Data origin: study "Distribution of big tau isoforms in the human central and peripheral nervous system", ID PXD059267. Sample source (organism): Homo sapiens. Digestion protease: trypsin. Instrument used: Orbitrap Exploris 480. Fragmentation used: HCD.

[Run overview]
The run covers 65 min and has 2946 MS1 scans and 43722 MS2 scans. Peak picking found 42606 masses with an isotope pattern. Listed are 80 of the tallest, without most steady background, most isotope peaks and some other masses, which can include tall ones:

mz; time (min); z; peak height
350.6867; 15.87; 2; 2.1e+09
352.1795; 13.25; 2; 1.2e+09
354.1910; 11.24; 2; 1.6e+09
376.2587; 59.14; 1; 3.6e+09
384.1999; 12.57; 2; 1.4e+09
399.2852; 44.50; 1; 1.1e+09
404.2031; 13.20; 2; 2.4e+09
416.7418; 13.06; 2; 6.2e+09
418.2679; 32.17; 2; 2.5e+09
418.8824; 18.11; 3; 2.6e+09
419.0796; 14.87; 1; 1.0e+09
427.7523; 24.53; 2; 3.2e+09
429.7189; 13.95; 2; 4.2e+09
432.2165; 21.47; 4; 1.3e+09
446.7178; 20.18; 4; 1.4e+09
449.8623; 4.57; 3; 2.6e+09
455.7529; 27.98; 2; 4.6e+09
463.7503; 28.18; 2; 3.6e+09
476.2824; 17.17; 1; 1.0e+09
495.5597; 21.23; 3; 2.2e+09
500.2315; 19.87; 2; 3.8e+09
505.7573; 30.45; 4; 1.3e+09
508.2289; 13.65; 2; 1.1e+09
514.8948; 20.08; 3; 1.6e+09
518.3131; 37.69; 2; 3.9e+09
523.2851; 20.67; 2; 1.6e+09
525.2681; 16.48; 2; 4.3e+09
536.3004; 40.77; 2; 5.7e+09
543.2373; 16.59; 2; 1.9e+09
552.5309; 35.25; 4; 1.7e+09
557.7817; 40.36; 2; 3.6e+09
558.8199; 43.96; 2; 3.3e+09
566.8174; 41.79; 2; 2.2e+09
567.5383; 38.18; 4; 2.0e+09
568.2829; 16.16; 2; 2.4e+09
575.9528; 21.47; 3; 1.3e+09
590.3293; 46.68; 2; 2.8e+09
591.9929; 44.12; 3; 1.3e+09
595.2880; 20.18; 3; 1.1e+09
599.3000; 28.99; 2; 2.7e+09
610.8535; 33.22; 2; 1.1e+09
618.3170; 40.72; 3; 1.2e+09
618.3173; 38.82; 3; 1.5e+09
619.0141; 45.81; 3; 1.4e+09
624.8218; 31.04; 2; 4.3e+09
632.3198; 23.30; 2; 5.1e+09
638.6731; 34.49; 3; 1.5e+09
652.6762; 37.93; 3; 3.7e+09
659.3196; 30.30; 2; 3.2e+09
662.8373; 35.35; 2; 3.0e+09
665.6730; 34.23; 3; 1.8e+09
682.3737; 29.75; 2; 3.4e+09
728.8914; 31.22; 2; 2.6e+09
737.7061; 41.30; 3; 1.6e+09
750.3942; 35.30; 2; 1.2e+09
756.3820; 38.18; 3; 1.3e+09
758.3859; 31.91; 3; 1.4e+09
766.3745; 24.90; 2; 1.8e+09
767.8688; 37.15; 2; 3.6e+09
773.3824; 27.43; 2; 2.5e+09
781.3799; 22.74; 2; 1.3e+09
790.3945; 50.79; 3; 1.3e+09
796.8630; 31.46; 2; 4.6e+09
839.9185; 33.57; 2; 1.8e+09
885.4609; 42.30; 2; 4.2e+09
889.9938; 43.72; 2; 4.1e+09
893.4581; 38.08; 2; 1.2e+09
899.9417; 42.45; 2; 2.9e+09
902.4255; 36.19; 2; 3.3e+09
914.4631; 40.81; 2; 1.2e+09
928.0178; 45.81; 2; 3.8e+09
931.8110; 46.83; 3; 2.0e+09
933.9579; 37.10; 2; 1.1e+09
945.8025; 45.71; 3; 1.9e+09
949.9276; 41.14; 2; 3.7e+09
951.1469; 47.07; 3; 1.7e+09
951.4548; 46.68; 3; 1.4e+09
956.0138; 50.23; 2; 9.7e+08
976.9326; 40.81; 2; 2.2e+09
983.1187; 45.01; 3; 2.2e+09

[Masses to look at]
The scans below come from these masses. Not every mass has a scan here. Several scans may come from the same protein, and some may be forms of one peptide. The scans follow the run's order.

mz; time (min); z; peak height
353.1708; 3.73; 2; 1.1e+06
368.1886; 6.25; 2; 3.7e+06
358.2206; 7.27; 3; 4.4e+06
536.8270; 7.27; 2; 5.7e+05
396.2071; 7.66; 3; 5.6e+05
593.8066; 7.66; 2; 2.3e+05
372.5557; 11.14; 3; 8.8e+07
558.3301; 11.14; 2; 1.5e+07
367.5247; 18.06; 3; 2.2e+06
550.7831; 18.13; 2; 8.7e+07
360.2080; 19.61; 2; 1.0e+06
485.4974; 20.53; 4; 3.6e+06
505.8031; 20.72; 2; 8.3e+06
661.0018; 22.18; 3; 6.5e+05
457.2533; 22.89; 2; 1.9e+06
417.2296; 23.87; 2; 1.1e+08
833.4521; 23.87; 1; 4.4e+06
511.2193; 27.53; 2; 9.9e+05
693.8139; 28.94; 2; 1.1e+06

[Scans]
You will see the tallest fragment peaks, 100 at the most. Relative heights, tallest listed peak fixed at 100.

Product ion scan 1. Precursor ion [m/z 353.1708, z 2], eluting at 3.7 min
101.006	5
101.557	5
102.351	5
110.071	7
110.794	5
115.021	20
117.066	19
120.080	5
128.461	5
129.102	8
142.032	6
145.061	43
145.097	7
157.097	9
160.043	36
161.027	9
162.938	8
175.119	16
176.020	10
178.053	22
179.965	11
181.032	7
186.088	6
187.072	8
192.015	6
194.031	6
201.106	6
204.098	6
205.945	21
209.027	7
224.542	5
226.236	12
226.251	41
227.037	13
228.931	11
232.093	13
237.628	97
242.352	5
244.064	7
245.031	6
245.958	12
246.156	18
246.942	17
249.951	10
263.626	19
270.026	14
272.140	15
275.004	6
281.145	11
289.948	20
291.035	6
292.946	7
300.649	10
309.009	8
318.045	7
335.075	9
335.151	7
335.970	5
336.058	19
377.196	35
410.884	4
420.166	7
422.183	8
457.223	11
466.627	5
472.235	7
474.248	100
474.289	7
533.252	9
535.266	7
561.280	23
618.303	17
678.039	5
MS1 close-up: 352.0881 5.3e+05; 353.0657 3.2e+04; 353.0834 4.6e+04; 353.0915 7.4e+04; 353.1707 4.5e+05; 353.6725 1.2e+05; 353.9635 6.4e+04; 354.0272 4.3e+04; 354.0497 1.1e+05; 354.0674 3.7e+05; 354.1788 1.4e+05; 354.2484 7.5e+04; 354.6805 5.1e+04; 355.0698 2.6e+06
Candidate: SGSPMAR
Assignment confidence: 99%
Protein: Myelin basic protein (MBP, P02686)
Peak annotations: 474.248 -> y4, 237.628 -> y4(2+), 145.061 -> b2, 377.196 -> y3, 561.280 -> y5, 117.066 -> a2, 246.156 -> y2, 618.303 -> y6, 175.119 -> y1, 272.140 -> y5-H2O(2+), 232.093 -> b3, 281.145 -> y5(2+), 457.223 -> y4-NH3, 300.649 -> y6-H2O(2+), 204.098 -> a3

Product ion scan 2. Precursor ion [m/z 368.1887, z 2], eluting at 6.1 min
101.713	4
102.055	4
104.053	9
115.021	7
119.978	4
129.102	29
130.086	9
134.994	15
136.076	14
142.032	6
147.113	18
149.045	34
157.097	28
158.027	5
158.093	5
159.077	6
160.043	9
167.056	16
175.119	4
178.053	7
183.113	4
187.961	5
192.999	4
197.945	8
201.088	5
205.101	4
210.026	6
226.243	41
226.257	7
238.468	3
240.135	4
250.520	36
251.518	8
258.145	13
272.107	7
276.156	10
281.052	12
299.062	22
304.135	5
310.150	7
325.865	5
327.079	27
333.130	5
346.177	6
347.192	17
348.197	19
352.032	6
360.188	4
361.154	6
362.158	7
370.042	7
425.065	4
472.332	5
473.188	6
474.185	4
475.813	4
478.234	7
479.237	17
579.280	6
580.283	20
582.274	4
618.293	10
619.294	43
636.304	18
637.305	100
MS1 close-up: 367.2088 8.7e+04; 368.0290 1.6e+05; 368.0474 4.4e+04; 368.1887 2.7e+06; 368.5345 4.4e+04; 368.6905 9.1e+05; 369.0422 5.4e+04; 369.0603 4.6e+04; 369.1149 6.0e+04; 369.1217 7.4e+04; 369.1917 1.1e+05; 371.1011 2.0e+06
Candidate: VGTMAEK
Assignment confidence: 99%
Protein: Isoform 4 of Four and a half LIM domains protein 1 (FHL1, Q13642-4) (or a close relative)
Peak annotations: 129.102 -> a2, 157.097 -> b2, 636.304 -> y6, 147.113 -> y1, 347.192 -> y3, 258.145 -> b3, 276.156 -> y2, 618.293 -> y6-H2O, 104.053 -> imm M, 130.086 -> y1-NH3, 478.234 -> y4, 579.280 -> y5, 361.154 -> internal-GTMA, 304.135 -> internal-TMA, 240.135 -> b3-H2O, 102.055 -> imm E

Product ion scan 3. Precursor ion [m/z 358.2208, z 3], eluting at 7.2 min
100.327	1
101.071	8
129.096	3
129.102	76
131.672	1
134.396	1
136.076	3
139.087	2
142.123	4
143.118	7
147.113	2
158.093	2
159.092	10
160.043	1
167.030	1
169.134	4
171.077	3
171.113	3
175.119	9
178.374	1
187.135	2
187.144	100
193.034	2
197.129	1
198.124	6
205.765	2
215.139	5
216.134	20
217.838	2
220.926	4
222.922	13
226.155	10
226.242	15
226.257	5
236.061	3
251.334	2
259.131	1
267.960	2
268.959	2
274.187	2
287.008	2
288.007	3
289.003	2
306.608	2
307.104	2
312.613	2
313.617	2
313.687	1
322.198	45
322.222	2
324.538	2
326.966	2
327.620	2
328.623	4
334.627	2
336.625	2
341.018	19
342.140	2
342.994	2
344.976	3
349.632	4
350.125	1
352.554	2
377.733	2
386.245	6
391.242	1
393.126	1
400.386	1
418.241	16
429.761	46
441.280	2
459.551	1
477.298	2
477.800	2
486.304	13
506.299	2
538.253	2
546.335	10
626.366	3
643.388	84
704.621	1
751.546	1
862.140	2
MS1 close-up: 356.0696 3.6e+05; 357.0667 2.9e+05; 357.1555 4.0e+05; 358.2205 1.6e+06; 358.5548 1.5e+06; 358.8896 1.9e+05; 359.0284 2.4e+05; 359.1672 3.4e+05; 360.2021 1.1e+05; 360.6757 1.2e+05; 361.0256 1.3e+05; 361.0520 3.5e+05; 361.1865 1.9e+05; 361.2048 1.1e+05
Candidate: TISKPKGSVR
Assignment confidence: 99%
Peak annotations: 187.144 -> a2, 643.388 -> y6, 429.761 -> y8(2+), 322.198 -> y6(2+), 216.134 -> internal-SK, 418.241 -> y4, 486.304 -> y9(2+), 546.335 -> y5, 226.155 -> internal-KP, 175.119 -> y1, 386.245 -> y7(2+), 198.124 -> internal-SK-H2O, 215.139 -> b2, 626.366 -> y6-NH3, 324.538 -> y9(3+), 274.187 -> y2, 441.280 -> internal-SKPK, 477.800 -> y9-H2O(2+) M+1, 377.733 -> y7-NH3(2+), 158.093 -> y1-NH3, 477.298 -> y9-H2O(2+), 197.129 -> b2-H2O, 313.687 -> y6-NH3(2+)

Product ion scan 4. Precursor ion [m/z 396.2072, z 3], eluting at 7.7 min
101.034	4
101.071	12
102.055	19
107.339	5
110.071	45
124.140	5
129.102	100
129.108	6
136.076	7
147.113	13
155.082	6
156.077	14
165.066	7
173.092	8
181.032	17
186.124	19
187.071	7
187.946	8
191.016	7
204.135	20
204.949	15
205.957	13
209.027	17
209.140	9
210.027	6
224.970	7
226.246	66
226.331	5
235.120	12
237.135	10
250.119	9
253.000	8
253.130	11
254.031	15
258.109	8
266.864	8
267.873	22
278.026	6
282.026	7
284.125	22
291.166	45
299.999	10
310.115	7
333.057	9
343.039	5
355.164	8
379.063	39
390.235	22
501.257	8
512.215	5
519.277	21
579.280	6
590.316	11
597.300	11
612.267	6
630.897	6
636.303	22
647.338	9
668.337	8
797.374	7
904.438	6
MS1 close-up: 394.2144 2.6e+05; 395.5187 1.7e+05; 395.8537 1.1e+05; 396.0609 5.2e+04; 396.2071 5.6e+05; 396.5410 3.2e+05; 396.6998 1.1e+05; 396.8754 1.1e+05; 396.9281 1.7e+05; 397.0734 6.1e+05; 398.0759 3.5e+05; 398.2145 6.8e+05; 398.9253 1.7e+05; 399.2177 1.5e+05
Candidate: GKPGEAGAEVSGK
Assignment confidence: 99%
Protein: Periaxin (PRX, Q9BXM0)
Peak annotations: 129.102 -> y1-H2O, 291.166 -> y3, 390.235 -> y4, 284.125 -> internal-PGE, 519.277 -> y5, 204.135 -> y2, 102.055 -> imm E, 186.124 -> b2, 147.113 -> y1, 590.316 -> y6, 597.300 -> b7, 647.338 -> y7, 355.164 -> internal-PGEA, 668.337 -> b8, 258.109 -> internal-GEA, 797.374 -> b9, 904.438 -> y10

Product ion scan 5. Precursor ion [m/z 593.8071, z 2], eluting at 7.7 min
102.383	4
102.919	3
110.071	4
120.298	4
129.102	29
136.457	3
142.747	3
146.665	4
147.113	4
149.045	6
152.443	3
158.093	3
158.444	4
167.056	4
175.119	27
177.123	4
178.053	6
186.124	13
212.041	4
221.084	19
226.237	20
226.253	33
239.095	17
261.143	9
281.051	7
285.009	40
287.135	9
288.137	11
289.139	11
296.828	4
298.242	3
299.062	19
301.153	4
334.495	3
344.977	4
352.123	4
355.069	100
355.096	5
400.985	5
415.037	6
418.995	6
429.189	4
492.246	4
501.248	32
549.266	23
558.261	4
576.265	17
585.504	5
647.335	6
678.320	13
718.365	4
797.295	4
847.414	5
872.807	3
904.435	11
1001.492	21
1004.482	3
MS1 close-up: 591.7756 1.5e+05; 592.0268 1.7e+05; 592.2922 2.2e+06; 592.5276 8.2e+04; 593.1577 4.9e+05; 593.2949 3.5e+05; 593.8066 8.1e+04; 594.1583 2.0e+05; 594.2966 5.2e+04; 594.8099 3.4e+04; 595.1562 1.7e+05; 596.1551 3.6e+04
Same neutral mass as scan 4, in a different charge state and at about the same time. Shared peaks include that scan's b2, y1, y7 and y10.
Candidate: GKPGEAGAEVSGK
Assignment confidence: 99%
Protein: Periaxin (PRX, Q9BXM0)
Peak annotations: 501.248 -> y11(2+), 129.102 -> y1-H2O, 1001.492 -> y11, 186.124 -> b2, 904.435 -> y10, 647.335 -> y7, 847.414 -> y9, 492.246 -> b11(2+), 718.365 -> y8, 147.113 -> y1

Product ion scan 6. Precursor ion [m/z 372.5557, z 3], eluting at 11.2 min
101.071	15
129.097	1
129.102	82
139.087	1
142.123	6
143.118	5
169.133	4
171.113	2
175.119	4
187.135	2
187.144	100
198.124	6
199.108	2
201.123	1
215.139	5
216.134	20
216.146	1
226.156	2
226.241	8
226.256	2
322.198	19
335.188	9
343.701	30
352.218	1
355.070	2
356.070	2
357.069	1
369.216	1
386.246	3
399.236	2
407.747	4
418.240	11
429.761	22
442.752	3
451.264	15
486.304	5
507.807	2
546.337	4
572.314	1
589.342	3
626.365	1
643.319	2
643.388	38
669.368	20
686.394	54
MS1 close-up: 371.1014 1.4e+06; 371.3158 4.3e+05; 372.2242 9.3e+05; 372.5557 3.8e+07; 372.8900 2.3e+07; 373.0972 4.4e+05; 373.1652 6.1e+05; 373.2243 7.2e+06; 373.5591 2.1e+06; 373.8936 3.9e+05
Against scan 3, this peptide measures about 43.00 Da heavier. The peaks in common include that scan's b2, y1 and y4. Moved by the same mass, divided by the ion's charge: that scan's y5 to 589.342, y6 to 686.394, y6(2+) to 343.701, y7(2+) to 407.747, y8(2+) to 451.264.
Candidate: TISKPK[Carbamyl]GSVR
Assignment confidence: 55%
Close rivals: TISK[Carbamyl]PKGSVR (prob. 25%)
Peak annotations for the leading candidate: 187.144 -> a2, 686.394 -> y6, 343.701 -> y6(2+), 216.134 -> internal-SK, 669.368 -> y6-NH3, 451.264 -> y8(2+), 418.240 -> y4, 335.188 -> y6-NH3(2+), 198.124 -> internal-SK-H2O, 215.139 -> b2, 407.747 -> y7(2+), 175.119 -> y1, 442.752 -> y8-NH3(2+), 589.342 -> y5, 507.807 -> y9(2+), 399.236 -> y7-NH3(2+), 226.156 -> internal-KP, 572.314 -> y5-NH3, 369.216 -> b7-H2O(2+), 201.123 -> internal-IS

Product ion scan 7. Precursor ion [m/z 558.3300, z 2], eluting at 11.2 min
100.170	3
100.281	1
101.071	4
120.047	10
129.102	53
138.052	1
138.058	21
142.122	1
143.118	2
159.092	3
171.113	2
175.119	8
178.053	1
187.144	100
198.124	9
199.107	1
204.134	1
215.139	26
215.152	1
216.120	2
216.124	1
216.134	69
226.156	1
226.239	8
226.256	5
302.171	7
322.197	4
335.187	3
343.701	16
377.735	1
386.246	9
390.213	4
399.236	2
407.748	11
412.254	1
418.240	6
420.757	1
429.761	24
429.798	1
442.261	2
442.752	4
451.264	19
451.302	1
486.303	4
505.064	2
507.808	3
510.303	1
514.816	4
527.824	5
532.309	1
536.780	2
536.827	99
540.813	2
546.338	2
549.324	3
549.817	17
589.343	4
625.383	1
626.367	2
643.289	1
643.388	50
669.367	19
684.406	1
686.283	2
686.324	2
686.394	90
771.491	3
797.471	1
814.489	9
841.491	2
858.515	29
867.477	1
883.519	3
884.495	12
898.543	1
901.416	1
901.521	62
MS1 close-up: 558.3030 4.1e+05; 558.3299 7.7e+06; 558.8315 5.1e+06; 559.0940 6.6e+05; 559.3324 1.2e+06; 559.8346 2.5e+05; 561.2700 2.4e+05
Compared with scan 3, this peptide measures about 43.00 Da heavier. The peaks in common include scan 3's b2, y1 and y4. Moved by the same mass, divided by the ion's charge: that scan's y5 to 589.343, y6 to 686.394, y6(2+) to 343.701, y7(2+) to 407.748, y8(2+) to 451.264.
Candidate: TISKPK[Carbamyl]GSVR
Assignment confidence: 90%
Peak annotations: 187.144 -> a2, 686.394 -> y6, 216.134 -> internal-SK, 901.521 -> y8, 215.139 -> b2, 669.367 -> y6-NH3, 451.264 -> y8(2+), 549.817 -> precursor-NH3(2+), 343.701 -> y6(2+), 884.495 -> y8-NH3, 407.748 -> y7(2+), 814.489 -> y7, 198.124 -> internal-SK-H2O, 175.119 -> y1, 302.171 -> b3, 418.240 -> y4, 589.343 -> y5, 442.752 -> y8-NH3(2+), 549.324 -> precursor-H2O(2+), 335.187 -> y6-NH3(2+), 507.808 -> y9(2+), 883.519 -> y8-H2O, 399.236 -> y7-NH3(2+), 442.261 -> y8-H2O(2+), 226.156 -> internal-KP, 412.254 -> b4-H2O

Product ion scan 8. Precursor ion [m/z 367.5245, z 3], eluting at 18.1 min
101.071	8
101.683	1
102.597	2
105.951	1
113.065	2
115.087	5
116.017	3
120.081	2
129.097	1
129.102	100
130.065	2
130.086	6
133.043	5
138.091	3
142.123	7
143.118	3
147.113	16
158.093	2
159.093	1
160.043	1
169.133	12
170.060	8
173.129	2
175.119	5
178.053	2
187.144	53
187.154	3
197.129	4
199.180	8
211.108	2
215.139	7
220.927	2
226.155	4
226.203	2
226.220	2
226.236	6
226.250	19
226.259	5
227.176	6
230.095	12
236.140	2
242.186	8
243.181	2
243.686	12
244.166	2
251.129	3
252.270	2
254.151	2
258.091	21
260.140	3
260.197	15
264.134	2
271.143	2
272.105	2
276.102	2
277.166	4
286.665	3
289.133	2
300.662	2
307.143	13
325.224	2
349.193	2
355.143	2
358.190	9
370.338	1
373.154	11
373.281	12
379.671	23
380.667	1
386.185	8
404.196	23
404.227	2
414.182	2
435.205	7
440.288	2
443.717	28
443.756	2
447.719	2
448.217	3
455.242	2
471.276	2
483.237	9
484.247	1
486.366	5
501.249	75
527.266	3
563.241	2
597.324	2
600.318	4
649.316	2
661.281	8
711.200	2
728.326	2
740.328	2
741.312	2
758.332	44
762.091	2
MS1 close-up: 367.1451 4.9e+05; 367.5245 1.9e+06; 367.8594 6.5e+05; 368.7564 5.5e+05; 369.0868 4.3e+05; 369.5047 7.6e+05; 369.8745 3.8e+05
Candidate: TIKPC[Carbamidomethyl]PPC[Carbamidomethyl]K
Assignment confidence: 99%
Peak annotations: 129.102 -> y1-H2O, 501.249 -> y4, 187.144 -> a2, 758.332 -> y6, 443.717 -> y7(2+), 379.671 -> y6(2+), 404.196 -> y3, 258.091 -> internal-PC[Carbamidomethyl], 147.113 -> y1, 307.143 -> y2, 230.095 -> internal-PC[Carbamidomethyl]-CO, 483.237 -> y4-H2O, 386.185 -> y3-H2O, 661.281 -> y5, 242.186 -> internal-IK, 215.139 -> b2, 435.205 -> y7-NH3(2+), 130.086 -> y1-NH3, 133.043 -> imm C(cam), 226.155 -> internal-KP, 600.318 -> b5, 197.129 -> b2-H2O, 251.129 -> y4(2+), 355.143 -> internal-PC[Carbamidomethyl]P, 300.662 -> b5(2+), 349.193 -> b6(2+), 289.133 -> y2-H2O, 325.224 -> b3-H2O, 741.312 -> y6-NH3, 440.288 -> b4

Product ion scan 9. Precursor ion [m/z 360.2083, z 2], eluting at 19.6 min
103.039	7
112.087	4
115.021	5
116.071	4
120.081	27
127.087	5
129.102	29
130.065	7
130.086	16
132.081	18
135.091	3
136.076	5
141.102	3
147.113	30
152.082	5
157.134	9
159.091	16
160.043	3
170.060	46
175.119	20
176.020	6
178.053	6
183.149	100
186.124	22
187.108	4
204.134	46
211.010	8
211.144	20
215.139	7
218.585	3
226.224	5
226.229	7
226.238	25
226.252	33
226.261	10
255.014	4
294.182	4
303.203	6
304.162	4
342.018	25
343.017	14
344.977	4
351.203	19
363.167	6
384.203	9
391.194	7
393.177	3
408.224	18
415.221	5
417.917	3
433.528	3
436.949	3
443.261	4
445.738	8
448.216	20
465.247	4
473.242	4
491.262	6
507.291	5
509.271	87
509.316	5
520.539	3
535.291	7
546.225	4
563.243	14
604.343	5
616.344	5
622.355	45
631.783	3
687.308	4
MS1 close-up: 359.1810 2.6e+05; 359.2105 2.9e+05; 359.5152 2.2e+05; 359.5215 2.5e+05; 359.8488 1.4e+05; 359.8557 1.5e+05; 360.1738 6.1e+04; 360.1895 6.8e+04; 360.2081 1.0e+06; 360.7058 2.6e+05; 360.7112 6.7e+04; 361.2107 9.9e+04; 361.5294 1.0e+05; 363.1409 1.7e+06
Candidate: PITGFGK
Assignment confidence: 99%
Protein: Isoform 4 of Four and a half LIM domains protein 1 (FHL1, Q13642-4) (or a close relative)
Peak annotations: 183.149 -> a2, 509.271 -> y5, 204.134 -> y2, 622.355 -> y6, 147.113 -> y1, 129.102 -> y1-H2O, 120.081 -> imm F, 186.124 -> y2-H2O, 211.144 -> b2, 351.203 -> y3, 408.224 -> y4, 130.086 -> y1-NH3, 215.139 -> internal-IT, 391.194 -> y4-NH3, 363.167 -> internal-TGFG, 491.262 -> y5-H2O, 604.343 -> y6-H2O, 294.182 -> b3-H2O, 187.108 -> y2-NH3

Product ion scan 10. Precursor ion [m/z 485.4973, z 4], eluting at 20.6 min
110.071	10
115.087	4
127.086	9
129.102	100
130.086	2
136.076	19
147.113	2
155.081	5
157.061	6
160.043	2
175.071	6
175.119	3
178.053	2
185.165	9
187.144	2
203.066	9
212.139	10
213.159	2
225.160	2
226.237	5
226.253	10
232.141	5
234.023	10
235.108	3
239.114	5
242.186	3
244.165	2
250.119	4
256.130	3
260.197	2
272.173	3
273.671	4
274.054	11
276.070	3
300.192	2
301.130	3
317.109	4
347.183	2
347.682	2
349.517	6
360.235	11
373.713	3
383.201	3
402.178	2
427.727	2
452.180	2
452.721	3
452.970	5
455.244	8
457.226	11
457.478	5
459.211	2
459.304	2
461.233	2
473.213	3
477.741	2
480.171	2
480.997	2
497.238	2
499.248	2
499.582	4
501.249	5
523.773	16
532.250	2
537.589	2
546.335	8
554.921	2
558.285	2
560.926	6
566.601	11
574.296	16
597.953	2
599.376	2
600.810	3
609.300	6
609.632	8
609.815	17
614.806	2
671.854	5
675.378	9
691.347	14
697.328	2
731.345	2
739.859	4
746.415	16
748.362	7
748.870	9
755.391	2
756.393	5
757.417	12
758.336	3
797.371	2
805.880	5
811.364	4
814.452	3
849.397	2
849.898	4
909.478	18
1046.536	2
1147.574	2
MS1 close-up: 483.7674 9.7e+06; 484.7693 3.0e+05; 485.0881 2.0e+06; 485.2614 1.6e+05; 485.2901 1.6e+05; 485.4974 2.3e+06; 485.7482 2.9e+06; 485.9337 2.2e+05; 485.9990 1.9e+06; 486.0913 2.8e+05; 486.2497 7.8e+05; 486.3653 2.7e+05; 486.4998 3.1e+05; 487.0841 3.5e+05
Candidate: LKSNN[Deamidated]YATHYAESVKGR
Assignment confidence: 50%
Close rivals: LKSN[Deamidated]NYATHYAESVKGR (prob. 50%)
Peak annotations for the leading candidate: 136.076 -> imm Y, 909.478 -> y8, 609.815 -> y11(2+), 523.773 -> y9(2+), 574.296 -> y10(2+), 746.415 -> y7, 691.347 -> y12(2+), 566.601 -> y15(3+), 457.226 -> y16(4+), 360.235 -> y3, 110.071 -> imm H, 675.378 -> y6, 609.632 -> y16(3+) M+1, 455.244 -> y8(2+), 546.335 -> y5, 609.300 -> y16(3+), 349.517 -> y9(3+), 805.880 -> y14(2+), 239.114 -> internal-TH, 457.478 -> y16(4+) M+1, 232.141 -> y2, 739.859 -> y13-H2O(2+), 273.671 -> y5(2+), 317.109 -> internal-SNN[Deamidated], 175.119 -> y1, 242.186 -> b2, 301.130 -> internal-HY, 473.213 -> internal-YATH, 600.810 -> y11-H2O(2+), 383.201 -> y10(3+), 235.108 -> internal-YA, 373.713 -> y7(2+), 480.171 -> internal-SNN[Deamidated]Y, 459.304 -> y4, 558.285 -> b5, 849.397 -> y15(2+), 1046.536 -> y9, 537.589 -> y14(3+), 225.160 -> b2-NH3, 797.371 -> y14-NH3(2+), 461.233 -> y12(3+), 402.178 -> internal-THY, 480.997 -> precursor-H2O(4+), 697.328 -> b12(2+)

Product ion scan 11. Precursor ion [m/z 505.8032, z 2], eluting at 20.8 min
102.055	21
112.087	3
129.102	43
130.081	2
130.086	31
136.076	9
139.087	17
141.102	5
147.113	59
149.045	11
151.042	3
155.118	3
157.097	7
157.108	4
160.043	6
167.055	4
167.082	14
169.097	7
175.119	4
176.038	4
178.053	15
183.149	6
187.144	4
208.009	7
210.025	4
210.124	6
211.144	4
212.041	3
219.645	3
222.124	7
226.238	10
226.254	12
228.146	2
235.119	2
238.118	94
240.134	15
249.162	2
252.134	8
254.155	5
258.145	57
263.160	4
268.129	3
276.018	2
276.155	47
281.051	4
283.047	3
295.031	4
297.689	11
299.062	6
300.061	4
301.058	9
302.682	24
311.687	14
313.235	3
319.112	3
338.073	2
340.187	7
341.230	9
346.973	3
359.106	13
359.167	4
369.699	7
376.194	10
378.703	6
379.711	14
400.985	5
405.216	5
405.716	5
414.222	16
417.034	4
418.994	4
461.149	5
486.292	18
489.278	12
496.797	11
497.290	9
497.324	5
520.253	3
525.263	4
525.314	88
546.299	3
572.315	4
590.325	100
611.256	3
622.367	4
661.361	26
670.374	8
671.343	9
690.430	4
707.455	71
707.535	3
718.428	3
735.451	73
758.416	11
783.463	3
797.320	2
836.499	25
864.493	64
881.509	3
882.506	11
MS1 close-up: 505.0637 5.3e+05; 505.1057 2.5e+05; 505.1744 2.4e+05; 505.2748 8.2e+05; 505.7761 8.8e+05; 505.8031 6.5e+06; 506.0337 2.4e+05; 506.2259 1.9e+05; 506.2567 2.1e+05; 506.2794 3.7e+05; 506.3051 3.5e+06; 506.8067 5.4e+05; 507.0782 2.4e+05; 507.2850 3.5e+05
Candidate: RALPSPIEK
Assignment confidence: 99%
Peak annotations: 525.314 -> b5, 735.451 -> b7, 707.455 -> a7, 864.493 -> b8, 147.113 -> y1, 258.145 -> y2-H2O, 276.155 -> y2, 129.102 -> y1-H2O, 130.086 -> y1-NH3, 836.499 -> a8, 302.682 -> b6-H2O(2+), 102.055 -> imm E, 486.292 -> y4, 311.687 -> b6(2+), 496.797 -> precursor-H2O(2+), 497.290 -> precursor-NH3(2+), 341.230 -> b3, 670.374 -> y6, 340.187 -> internal-PIE, 183.149 -> internal-LP-CO, 254.155 -> b5-H2O(2+), 211.144 -> internal-LP, 263.160 -> b5(2+), 622.367 -> b6, 718.428 -> b7-NH3, 219.645 -> b4(2+), 783.463 -> y7, 112.087 -> imm R-NH3, 313.235 -> a3, 228.146 -> b2

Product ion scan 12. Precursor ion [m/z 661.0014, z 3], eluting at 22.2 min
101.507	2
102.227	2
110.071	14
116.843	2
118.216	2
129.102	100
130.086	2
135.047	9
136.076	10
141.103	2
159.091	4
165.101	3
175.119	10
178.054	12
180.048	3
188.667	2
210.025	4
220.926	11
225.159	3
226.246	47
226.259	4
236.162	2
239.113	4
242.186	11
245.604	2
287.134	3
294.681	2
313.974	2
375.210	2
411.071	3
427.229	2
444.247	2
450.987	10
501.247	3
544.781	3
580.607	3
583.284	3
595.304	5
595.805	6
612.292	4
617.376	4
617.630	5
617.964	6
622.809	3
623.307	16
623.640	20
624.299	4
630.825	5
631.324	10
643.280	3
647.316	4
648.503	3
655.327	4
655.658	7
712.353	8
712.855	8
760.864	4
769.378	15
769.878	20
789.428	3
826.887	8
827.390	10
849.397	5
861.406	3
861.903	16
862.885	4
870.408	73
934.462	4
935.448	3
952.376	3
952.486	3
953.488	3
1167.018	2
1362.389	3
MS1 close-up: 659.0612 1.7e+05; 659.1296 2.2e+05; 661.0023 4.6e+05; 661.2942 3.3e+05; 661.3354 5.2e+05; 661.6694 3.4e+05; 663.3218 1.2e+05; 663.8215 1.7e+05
Candidate: LKSNNYATHYAESVK[Carbamyl]GR
Assignment confidence: 45%
Peak annotations: 870.408 -> y15(2+), 769.878 -> y13(2+), 623.307 -> b11-H2O(2+), 861.903 -> y15-NH3(2+), 110.071 -> imm H, 242.186 -> b2, 136.076 -> imm Y, 827.390 -> y14(2+) M+1, 175.119 -> y1, 631.324 -> y11(2+), 712.855 -> y12(2+), 826.887 -> y14(2+), 655.658 -> precursor-NH3(3+) M+1, 595.805 -> y10(2+), 934.462 -> y16(2+), 760.864 -> y13-H2O(2+), 655.327 -> precursor-NH3(3+), 789.428 -> y7, 861.406 -> y15-H2O(2+), 953.488 -> y8 M+1, 952.486 -> y8, 622.809 -> y11-NH3(2+), 225.159 -> b2-NH3, 580.607 -> y15(3+), 935.448 -> y8-NH3

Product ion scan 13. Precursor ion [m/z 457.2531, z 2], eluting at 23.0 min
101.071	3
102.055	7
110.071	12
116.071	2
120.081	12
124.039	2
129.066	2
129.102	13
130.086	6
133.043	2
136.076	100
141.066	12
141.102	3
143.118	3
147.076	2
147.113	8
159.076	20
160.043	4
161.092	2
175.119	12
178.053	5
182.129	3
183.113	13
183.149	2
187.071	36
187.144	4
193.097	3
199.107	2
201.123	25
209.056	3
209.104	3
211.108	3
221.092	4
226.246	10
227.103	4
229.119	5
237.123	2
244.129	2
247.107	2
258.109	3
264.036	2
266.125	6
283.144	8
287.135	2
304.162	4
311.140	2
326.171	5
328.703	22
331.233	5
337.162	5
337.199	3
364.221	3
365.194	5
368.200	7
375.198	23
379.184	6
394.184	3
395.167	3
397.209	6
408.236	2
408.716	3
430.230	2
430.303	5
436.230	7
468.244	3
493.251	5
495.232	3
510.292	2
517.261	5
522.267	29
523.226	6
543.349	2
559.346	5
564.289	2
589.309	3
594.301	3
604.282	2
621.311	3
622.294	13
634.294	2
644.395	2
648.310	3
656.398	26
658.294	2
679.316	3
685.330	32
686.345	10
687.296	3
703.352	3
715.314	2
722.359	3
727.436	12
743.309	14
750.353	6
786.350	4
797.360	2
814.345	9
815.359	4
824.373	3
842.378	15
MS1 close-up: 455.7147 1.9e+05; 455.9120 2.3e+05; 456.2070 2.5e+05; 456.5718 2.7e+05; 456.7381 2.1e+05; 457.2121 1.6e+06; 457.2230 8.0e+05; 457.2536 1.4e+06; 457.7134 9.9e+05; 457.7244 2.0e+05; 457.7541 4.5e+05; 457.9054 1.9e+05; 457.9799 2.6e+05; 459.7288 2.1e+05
Candidate: GEAPEVALK
Assignment confidence: 99%
Protein: Periaxin (PRX, Q9BXM0)
Peak annotations: 187.071 -> b2, 656.398 -> y6, 328.703 -> y6(2+), 159.076 -> a2, 129.102 -> y1-H2O, 727.436 -> y7, 147.113 -> y1, 102.055 -> imm E, 397.209 -> internal-APEV, 130.086 -> y1-NH3, 430.303 -> y4, 559.346 -> y5, 326.171 -> internal-PEV, 331.233 -> y3, 258.109 -> b3, 364.221 -> y7(2+), 510.292 -> internal-PEVAL

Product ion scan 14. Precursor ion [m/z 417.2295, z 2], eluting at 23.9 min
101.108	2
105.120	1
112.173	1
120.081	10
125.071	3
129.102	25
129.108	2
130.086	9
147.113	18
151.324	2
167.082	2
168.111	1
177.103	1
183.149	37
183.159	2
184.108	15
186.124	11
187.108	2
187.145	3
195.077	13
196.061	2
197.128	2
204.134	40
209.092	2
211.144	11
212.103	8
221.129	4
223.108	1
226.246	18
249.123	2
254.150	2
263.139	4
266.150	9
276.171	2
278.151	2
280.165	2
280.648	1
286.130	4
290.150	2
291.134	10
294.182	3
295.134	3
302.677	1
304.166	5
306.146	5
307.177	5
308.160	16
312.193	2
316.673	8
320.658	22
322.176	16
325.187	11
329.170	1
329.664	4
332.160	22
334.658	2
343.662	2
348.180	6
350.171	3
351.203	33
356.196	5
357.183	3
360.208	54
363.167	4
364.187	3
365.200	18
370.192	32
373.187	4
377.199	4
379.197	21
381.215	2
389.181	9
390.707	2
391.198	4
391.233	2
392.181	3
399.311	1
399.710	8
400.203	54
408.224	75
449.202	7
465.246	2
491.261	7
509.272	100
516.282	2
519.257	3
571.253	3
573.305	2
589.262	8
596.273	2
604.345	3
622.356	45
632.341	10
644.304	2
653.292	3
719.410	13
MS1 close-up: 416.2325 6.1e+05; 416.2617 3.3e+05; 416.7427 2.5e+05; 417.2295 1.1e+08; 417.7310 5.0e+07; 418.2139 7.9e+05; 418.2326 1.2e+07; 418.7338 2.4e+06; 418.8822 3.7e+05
Compared with scan 9, the neutral mass is about 114.04 Da heavier. The peaks in common include scan 9's y1, y2, y3, y4, y5 and y6. Moved by the same mass: that scan's b2 to 325.187 (b3 here).
Candidate: NPITGFGK
Assignment confidence: 99%
Protein: Isoform 4 of Four and a half LIM domains protein 1 (FHL1, Q13642-4) (or a close relative)
Peak annotations: 509.272 -> y5, 408.224 -> y4, 360.208 -> y7(2+), 622.356 -> y6, 204.134 -> y2, 183.149 -> internal-PI-CO, 351.203 -> y3, 129.102 -> y1-H2O, 147.113 -> y1, 308.160 -> b3-NH3, 184.108 -> a2, 719.410 -> y7, 195.077 -> b2-NH3, 186.124 -> y2-H2O, 325.187 -> b3, 211.144 -> internal-PI, 120.081 -> imm F, 130.086 -> y1-NH3, 212.103 -> b2, 491.261 -> y5-H2O, 307.177 -> b3-H2O, 306.146 -> internal-TGF, 391.198 -> y4-NH3, 363.167 -> internal-TGFG, 604.345 -> y6-H2O, 294.182 -> internal-PIT-H2O, 187.108 -> y2-NH3, 312.193 -> internal-PIT, 101.108 -> imm K, 573.305 -> internal-PITGFG, 465.246 -> b5-H2O, 516.282 -> internal-PITGF, 302.677 -> y6-H2O(2+)

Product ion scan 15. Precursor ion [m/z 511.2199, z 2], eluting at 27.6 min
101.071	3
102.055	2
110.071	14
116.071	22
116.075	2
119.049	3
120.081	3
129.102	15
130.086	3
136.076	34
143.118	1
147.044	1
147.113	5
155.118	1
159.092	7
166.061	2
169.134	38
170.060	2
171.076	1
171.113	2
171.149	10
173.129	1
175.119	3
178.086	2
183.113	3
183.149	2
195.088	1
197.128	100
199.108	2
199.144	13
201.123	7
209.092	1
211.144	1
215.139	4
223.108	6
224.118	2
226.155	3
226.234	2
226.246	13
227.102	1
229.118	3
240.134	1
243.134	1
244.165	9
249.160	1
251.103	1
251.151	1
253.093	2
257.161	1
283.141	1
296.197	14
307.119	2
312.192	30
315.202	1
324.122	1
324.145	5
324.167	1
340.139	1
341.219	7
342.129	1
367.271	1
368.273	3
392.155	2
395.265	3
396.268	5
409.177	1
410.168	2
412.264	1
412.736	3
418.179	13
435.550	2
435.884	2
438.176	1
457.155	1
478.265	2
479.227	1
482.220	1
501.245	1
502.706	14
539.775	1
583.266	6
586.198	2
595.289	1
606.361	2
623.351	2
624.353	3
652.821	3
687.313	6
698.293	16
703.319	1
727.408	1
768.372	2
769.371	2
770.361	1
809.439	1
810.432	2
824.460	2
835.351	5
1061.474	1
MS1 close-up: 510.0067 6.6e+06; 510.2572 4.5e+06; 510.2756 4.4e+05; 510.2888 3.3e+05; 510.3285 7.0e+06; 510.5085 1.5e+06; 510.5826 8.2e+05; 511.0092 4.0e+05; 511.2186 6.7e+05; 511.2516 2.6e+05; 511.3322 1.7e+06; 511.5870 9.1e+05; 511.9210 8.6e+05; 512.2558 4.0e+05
Candidate: WHDTC[Carbamidomethyl]FR
Assignment confidence: 80%
Protein: Isoform 4 of Four and a half LIM domains protein 1 (FHL1, Q13642-4) (or a close relative), if the peptide is right
Peak annotations: 698.293 -> y5, 110.071 -> imm H, 502.706 -> precursor-NH3(2+), 418.179 -> y6(2+), 159.092 -> imm W, 583.266 -> y4, 835.351 -> y6, 324.145 -> b2, 175.119 -> y1, 120.081 -> imm F, 482.220 -> y3, 409.177 -> y6-H2O(2+)

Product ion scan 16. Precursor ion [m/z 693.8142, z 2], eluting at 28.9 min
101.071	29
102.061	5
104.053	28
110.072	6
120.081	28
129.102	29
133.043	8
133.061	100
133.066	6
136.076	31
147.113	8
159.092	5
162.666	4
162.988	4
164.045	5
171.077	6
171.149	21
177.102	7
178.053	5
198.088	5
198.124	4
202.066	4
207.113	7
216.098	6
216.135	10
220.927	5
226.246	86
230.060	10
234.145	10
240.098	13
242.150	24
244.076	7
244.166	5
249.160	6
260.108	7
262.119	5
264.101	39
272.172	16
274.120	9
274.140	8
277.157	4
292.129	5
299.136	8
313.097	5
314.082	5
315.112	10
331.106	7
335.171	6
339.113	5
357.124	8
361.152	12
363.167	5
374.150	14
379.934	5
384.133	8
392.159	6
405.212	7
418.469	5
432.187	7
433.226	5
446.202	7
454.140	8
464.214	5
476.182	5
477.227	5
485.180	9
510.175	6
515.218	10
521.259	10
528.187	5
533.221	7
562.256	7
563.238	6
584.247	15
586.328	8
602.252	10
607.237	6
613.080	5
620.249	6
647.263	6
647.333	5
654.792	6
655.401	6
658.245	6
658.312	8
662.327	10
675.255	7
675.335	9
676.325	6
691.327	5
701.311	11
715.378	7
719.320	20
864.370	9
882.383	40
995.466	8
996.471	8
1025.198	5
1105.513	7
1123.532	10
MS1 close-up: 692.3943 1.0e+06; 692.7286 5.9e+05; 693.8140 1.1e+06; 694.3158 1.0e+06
Candidate: DDSKSSVYLQMN
Assignment confidence: 99%
Peak annotations: 133.061 -> y1, 882.383 -> b8, 264.101 -> y2, 136.076 -> imm Y, 101.071 -> imm Q, 104.053 -> imm M, 719.320 -> b7, 374.150 -> y3-H2O, 701.311 -> b7-H2O, 1123.532 -> b10, 864.370 -> b8-H2O, 996.471 -> b9 M+1, 274.140 -> internal-SSV, 995.466 -> b9, 533.221 -> b5, 405.212 -> internal-YLQ, 1105.513 -> b10-H2O, 392.159 -> y3, 620.249 -> b6, 691.327 -> a7

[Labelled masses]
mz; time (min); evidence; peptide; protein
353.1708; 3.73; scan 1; SGSPMAR; MBP
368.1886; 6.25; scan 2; VGTMAEK; FHL1 (or a close relative)
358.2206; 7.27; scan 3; TISKPKGSVR; -
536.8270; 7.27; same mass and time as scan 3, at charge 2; TISKPKGSVR; -
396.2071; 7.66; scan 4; GKPGEAGAEVSGK; PRX
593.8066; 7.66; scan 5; GKPGEAGAEVSGK; PRX
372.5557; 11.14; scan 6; TISKPK[Carbamyl]GSVR (site uncertain); -
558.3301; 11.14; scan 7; TISKPK[Carbamyl]GSVR; -
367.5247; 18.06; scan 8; TIKPC[Carbamidomethyl]PPC[Carbamidomethyl]K; -
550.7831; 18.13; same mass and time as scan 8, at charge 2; TIKPC[Carbamidomethyl]PPC[Carbamidomethyl]K; -
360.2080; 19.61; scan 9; PITGFGK; FHL1 (or a close relative)
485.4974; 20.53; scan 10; LKSNN[Deamidated]YATHYAESVKGR (site uncertain); -
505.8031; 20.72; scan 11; RALPSPIEK; -
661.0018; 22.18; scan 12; LKSNNYATHYAESVK[Carbamyl]GR (only a guess); -
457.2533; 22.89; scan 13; GEAPEVALK; PRX
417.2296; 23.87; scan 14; NPITGFGK; FHL1 (or a close relative)
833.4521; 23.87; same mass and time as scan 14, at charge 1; NPITGFGK; FHL1 (or a close relative)
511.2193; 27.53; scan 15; WHDTC[Carbamidomethyl]FR (uncertain); FHL1 (or a close relative), if the peptide is right
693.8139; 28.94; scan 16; DDSKSSVYLQMN; -

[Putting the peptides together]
- Scans 2, 9 and 14: 3 peptides of Isoform 4 of Four and a half LIM domains protein 1 (FHL1, Q13642-4). These scans cover residues 27-33 and 255-262 of its 309 residues. Each could also come from a close relative. Scan 15 may belong here too.
- Scans 4, 5 and 13: 2 peptides of Periaxin (PRX, Q9BXM0). These scans cover residues 348-356 and 818-830 of its 1461 residues.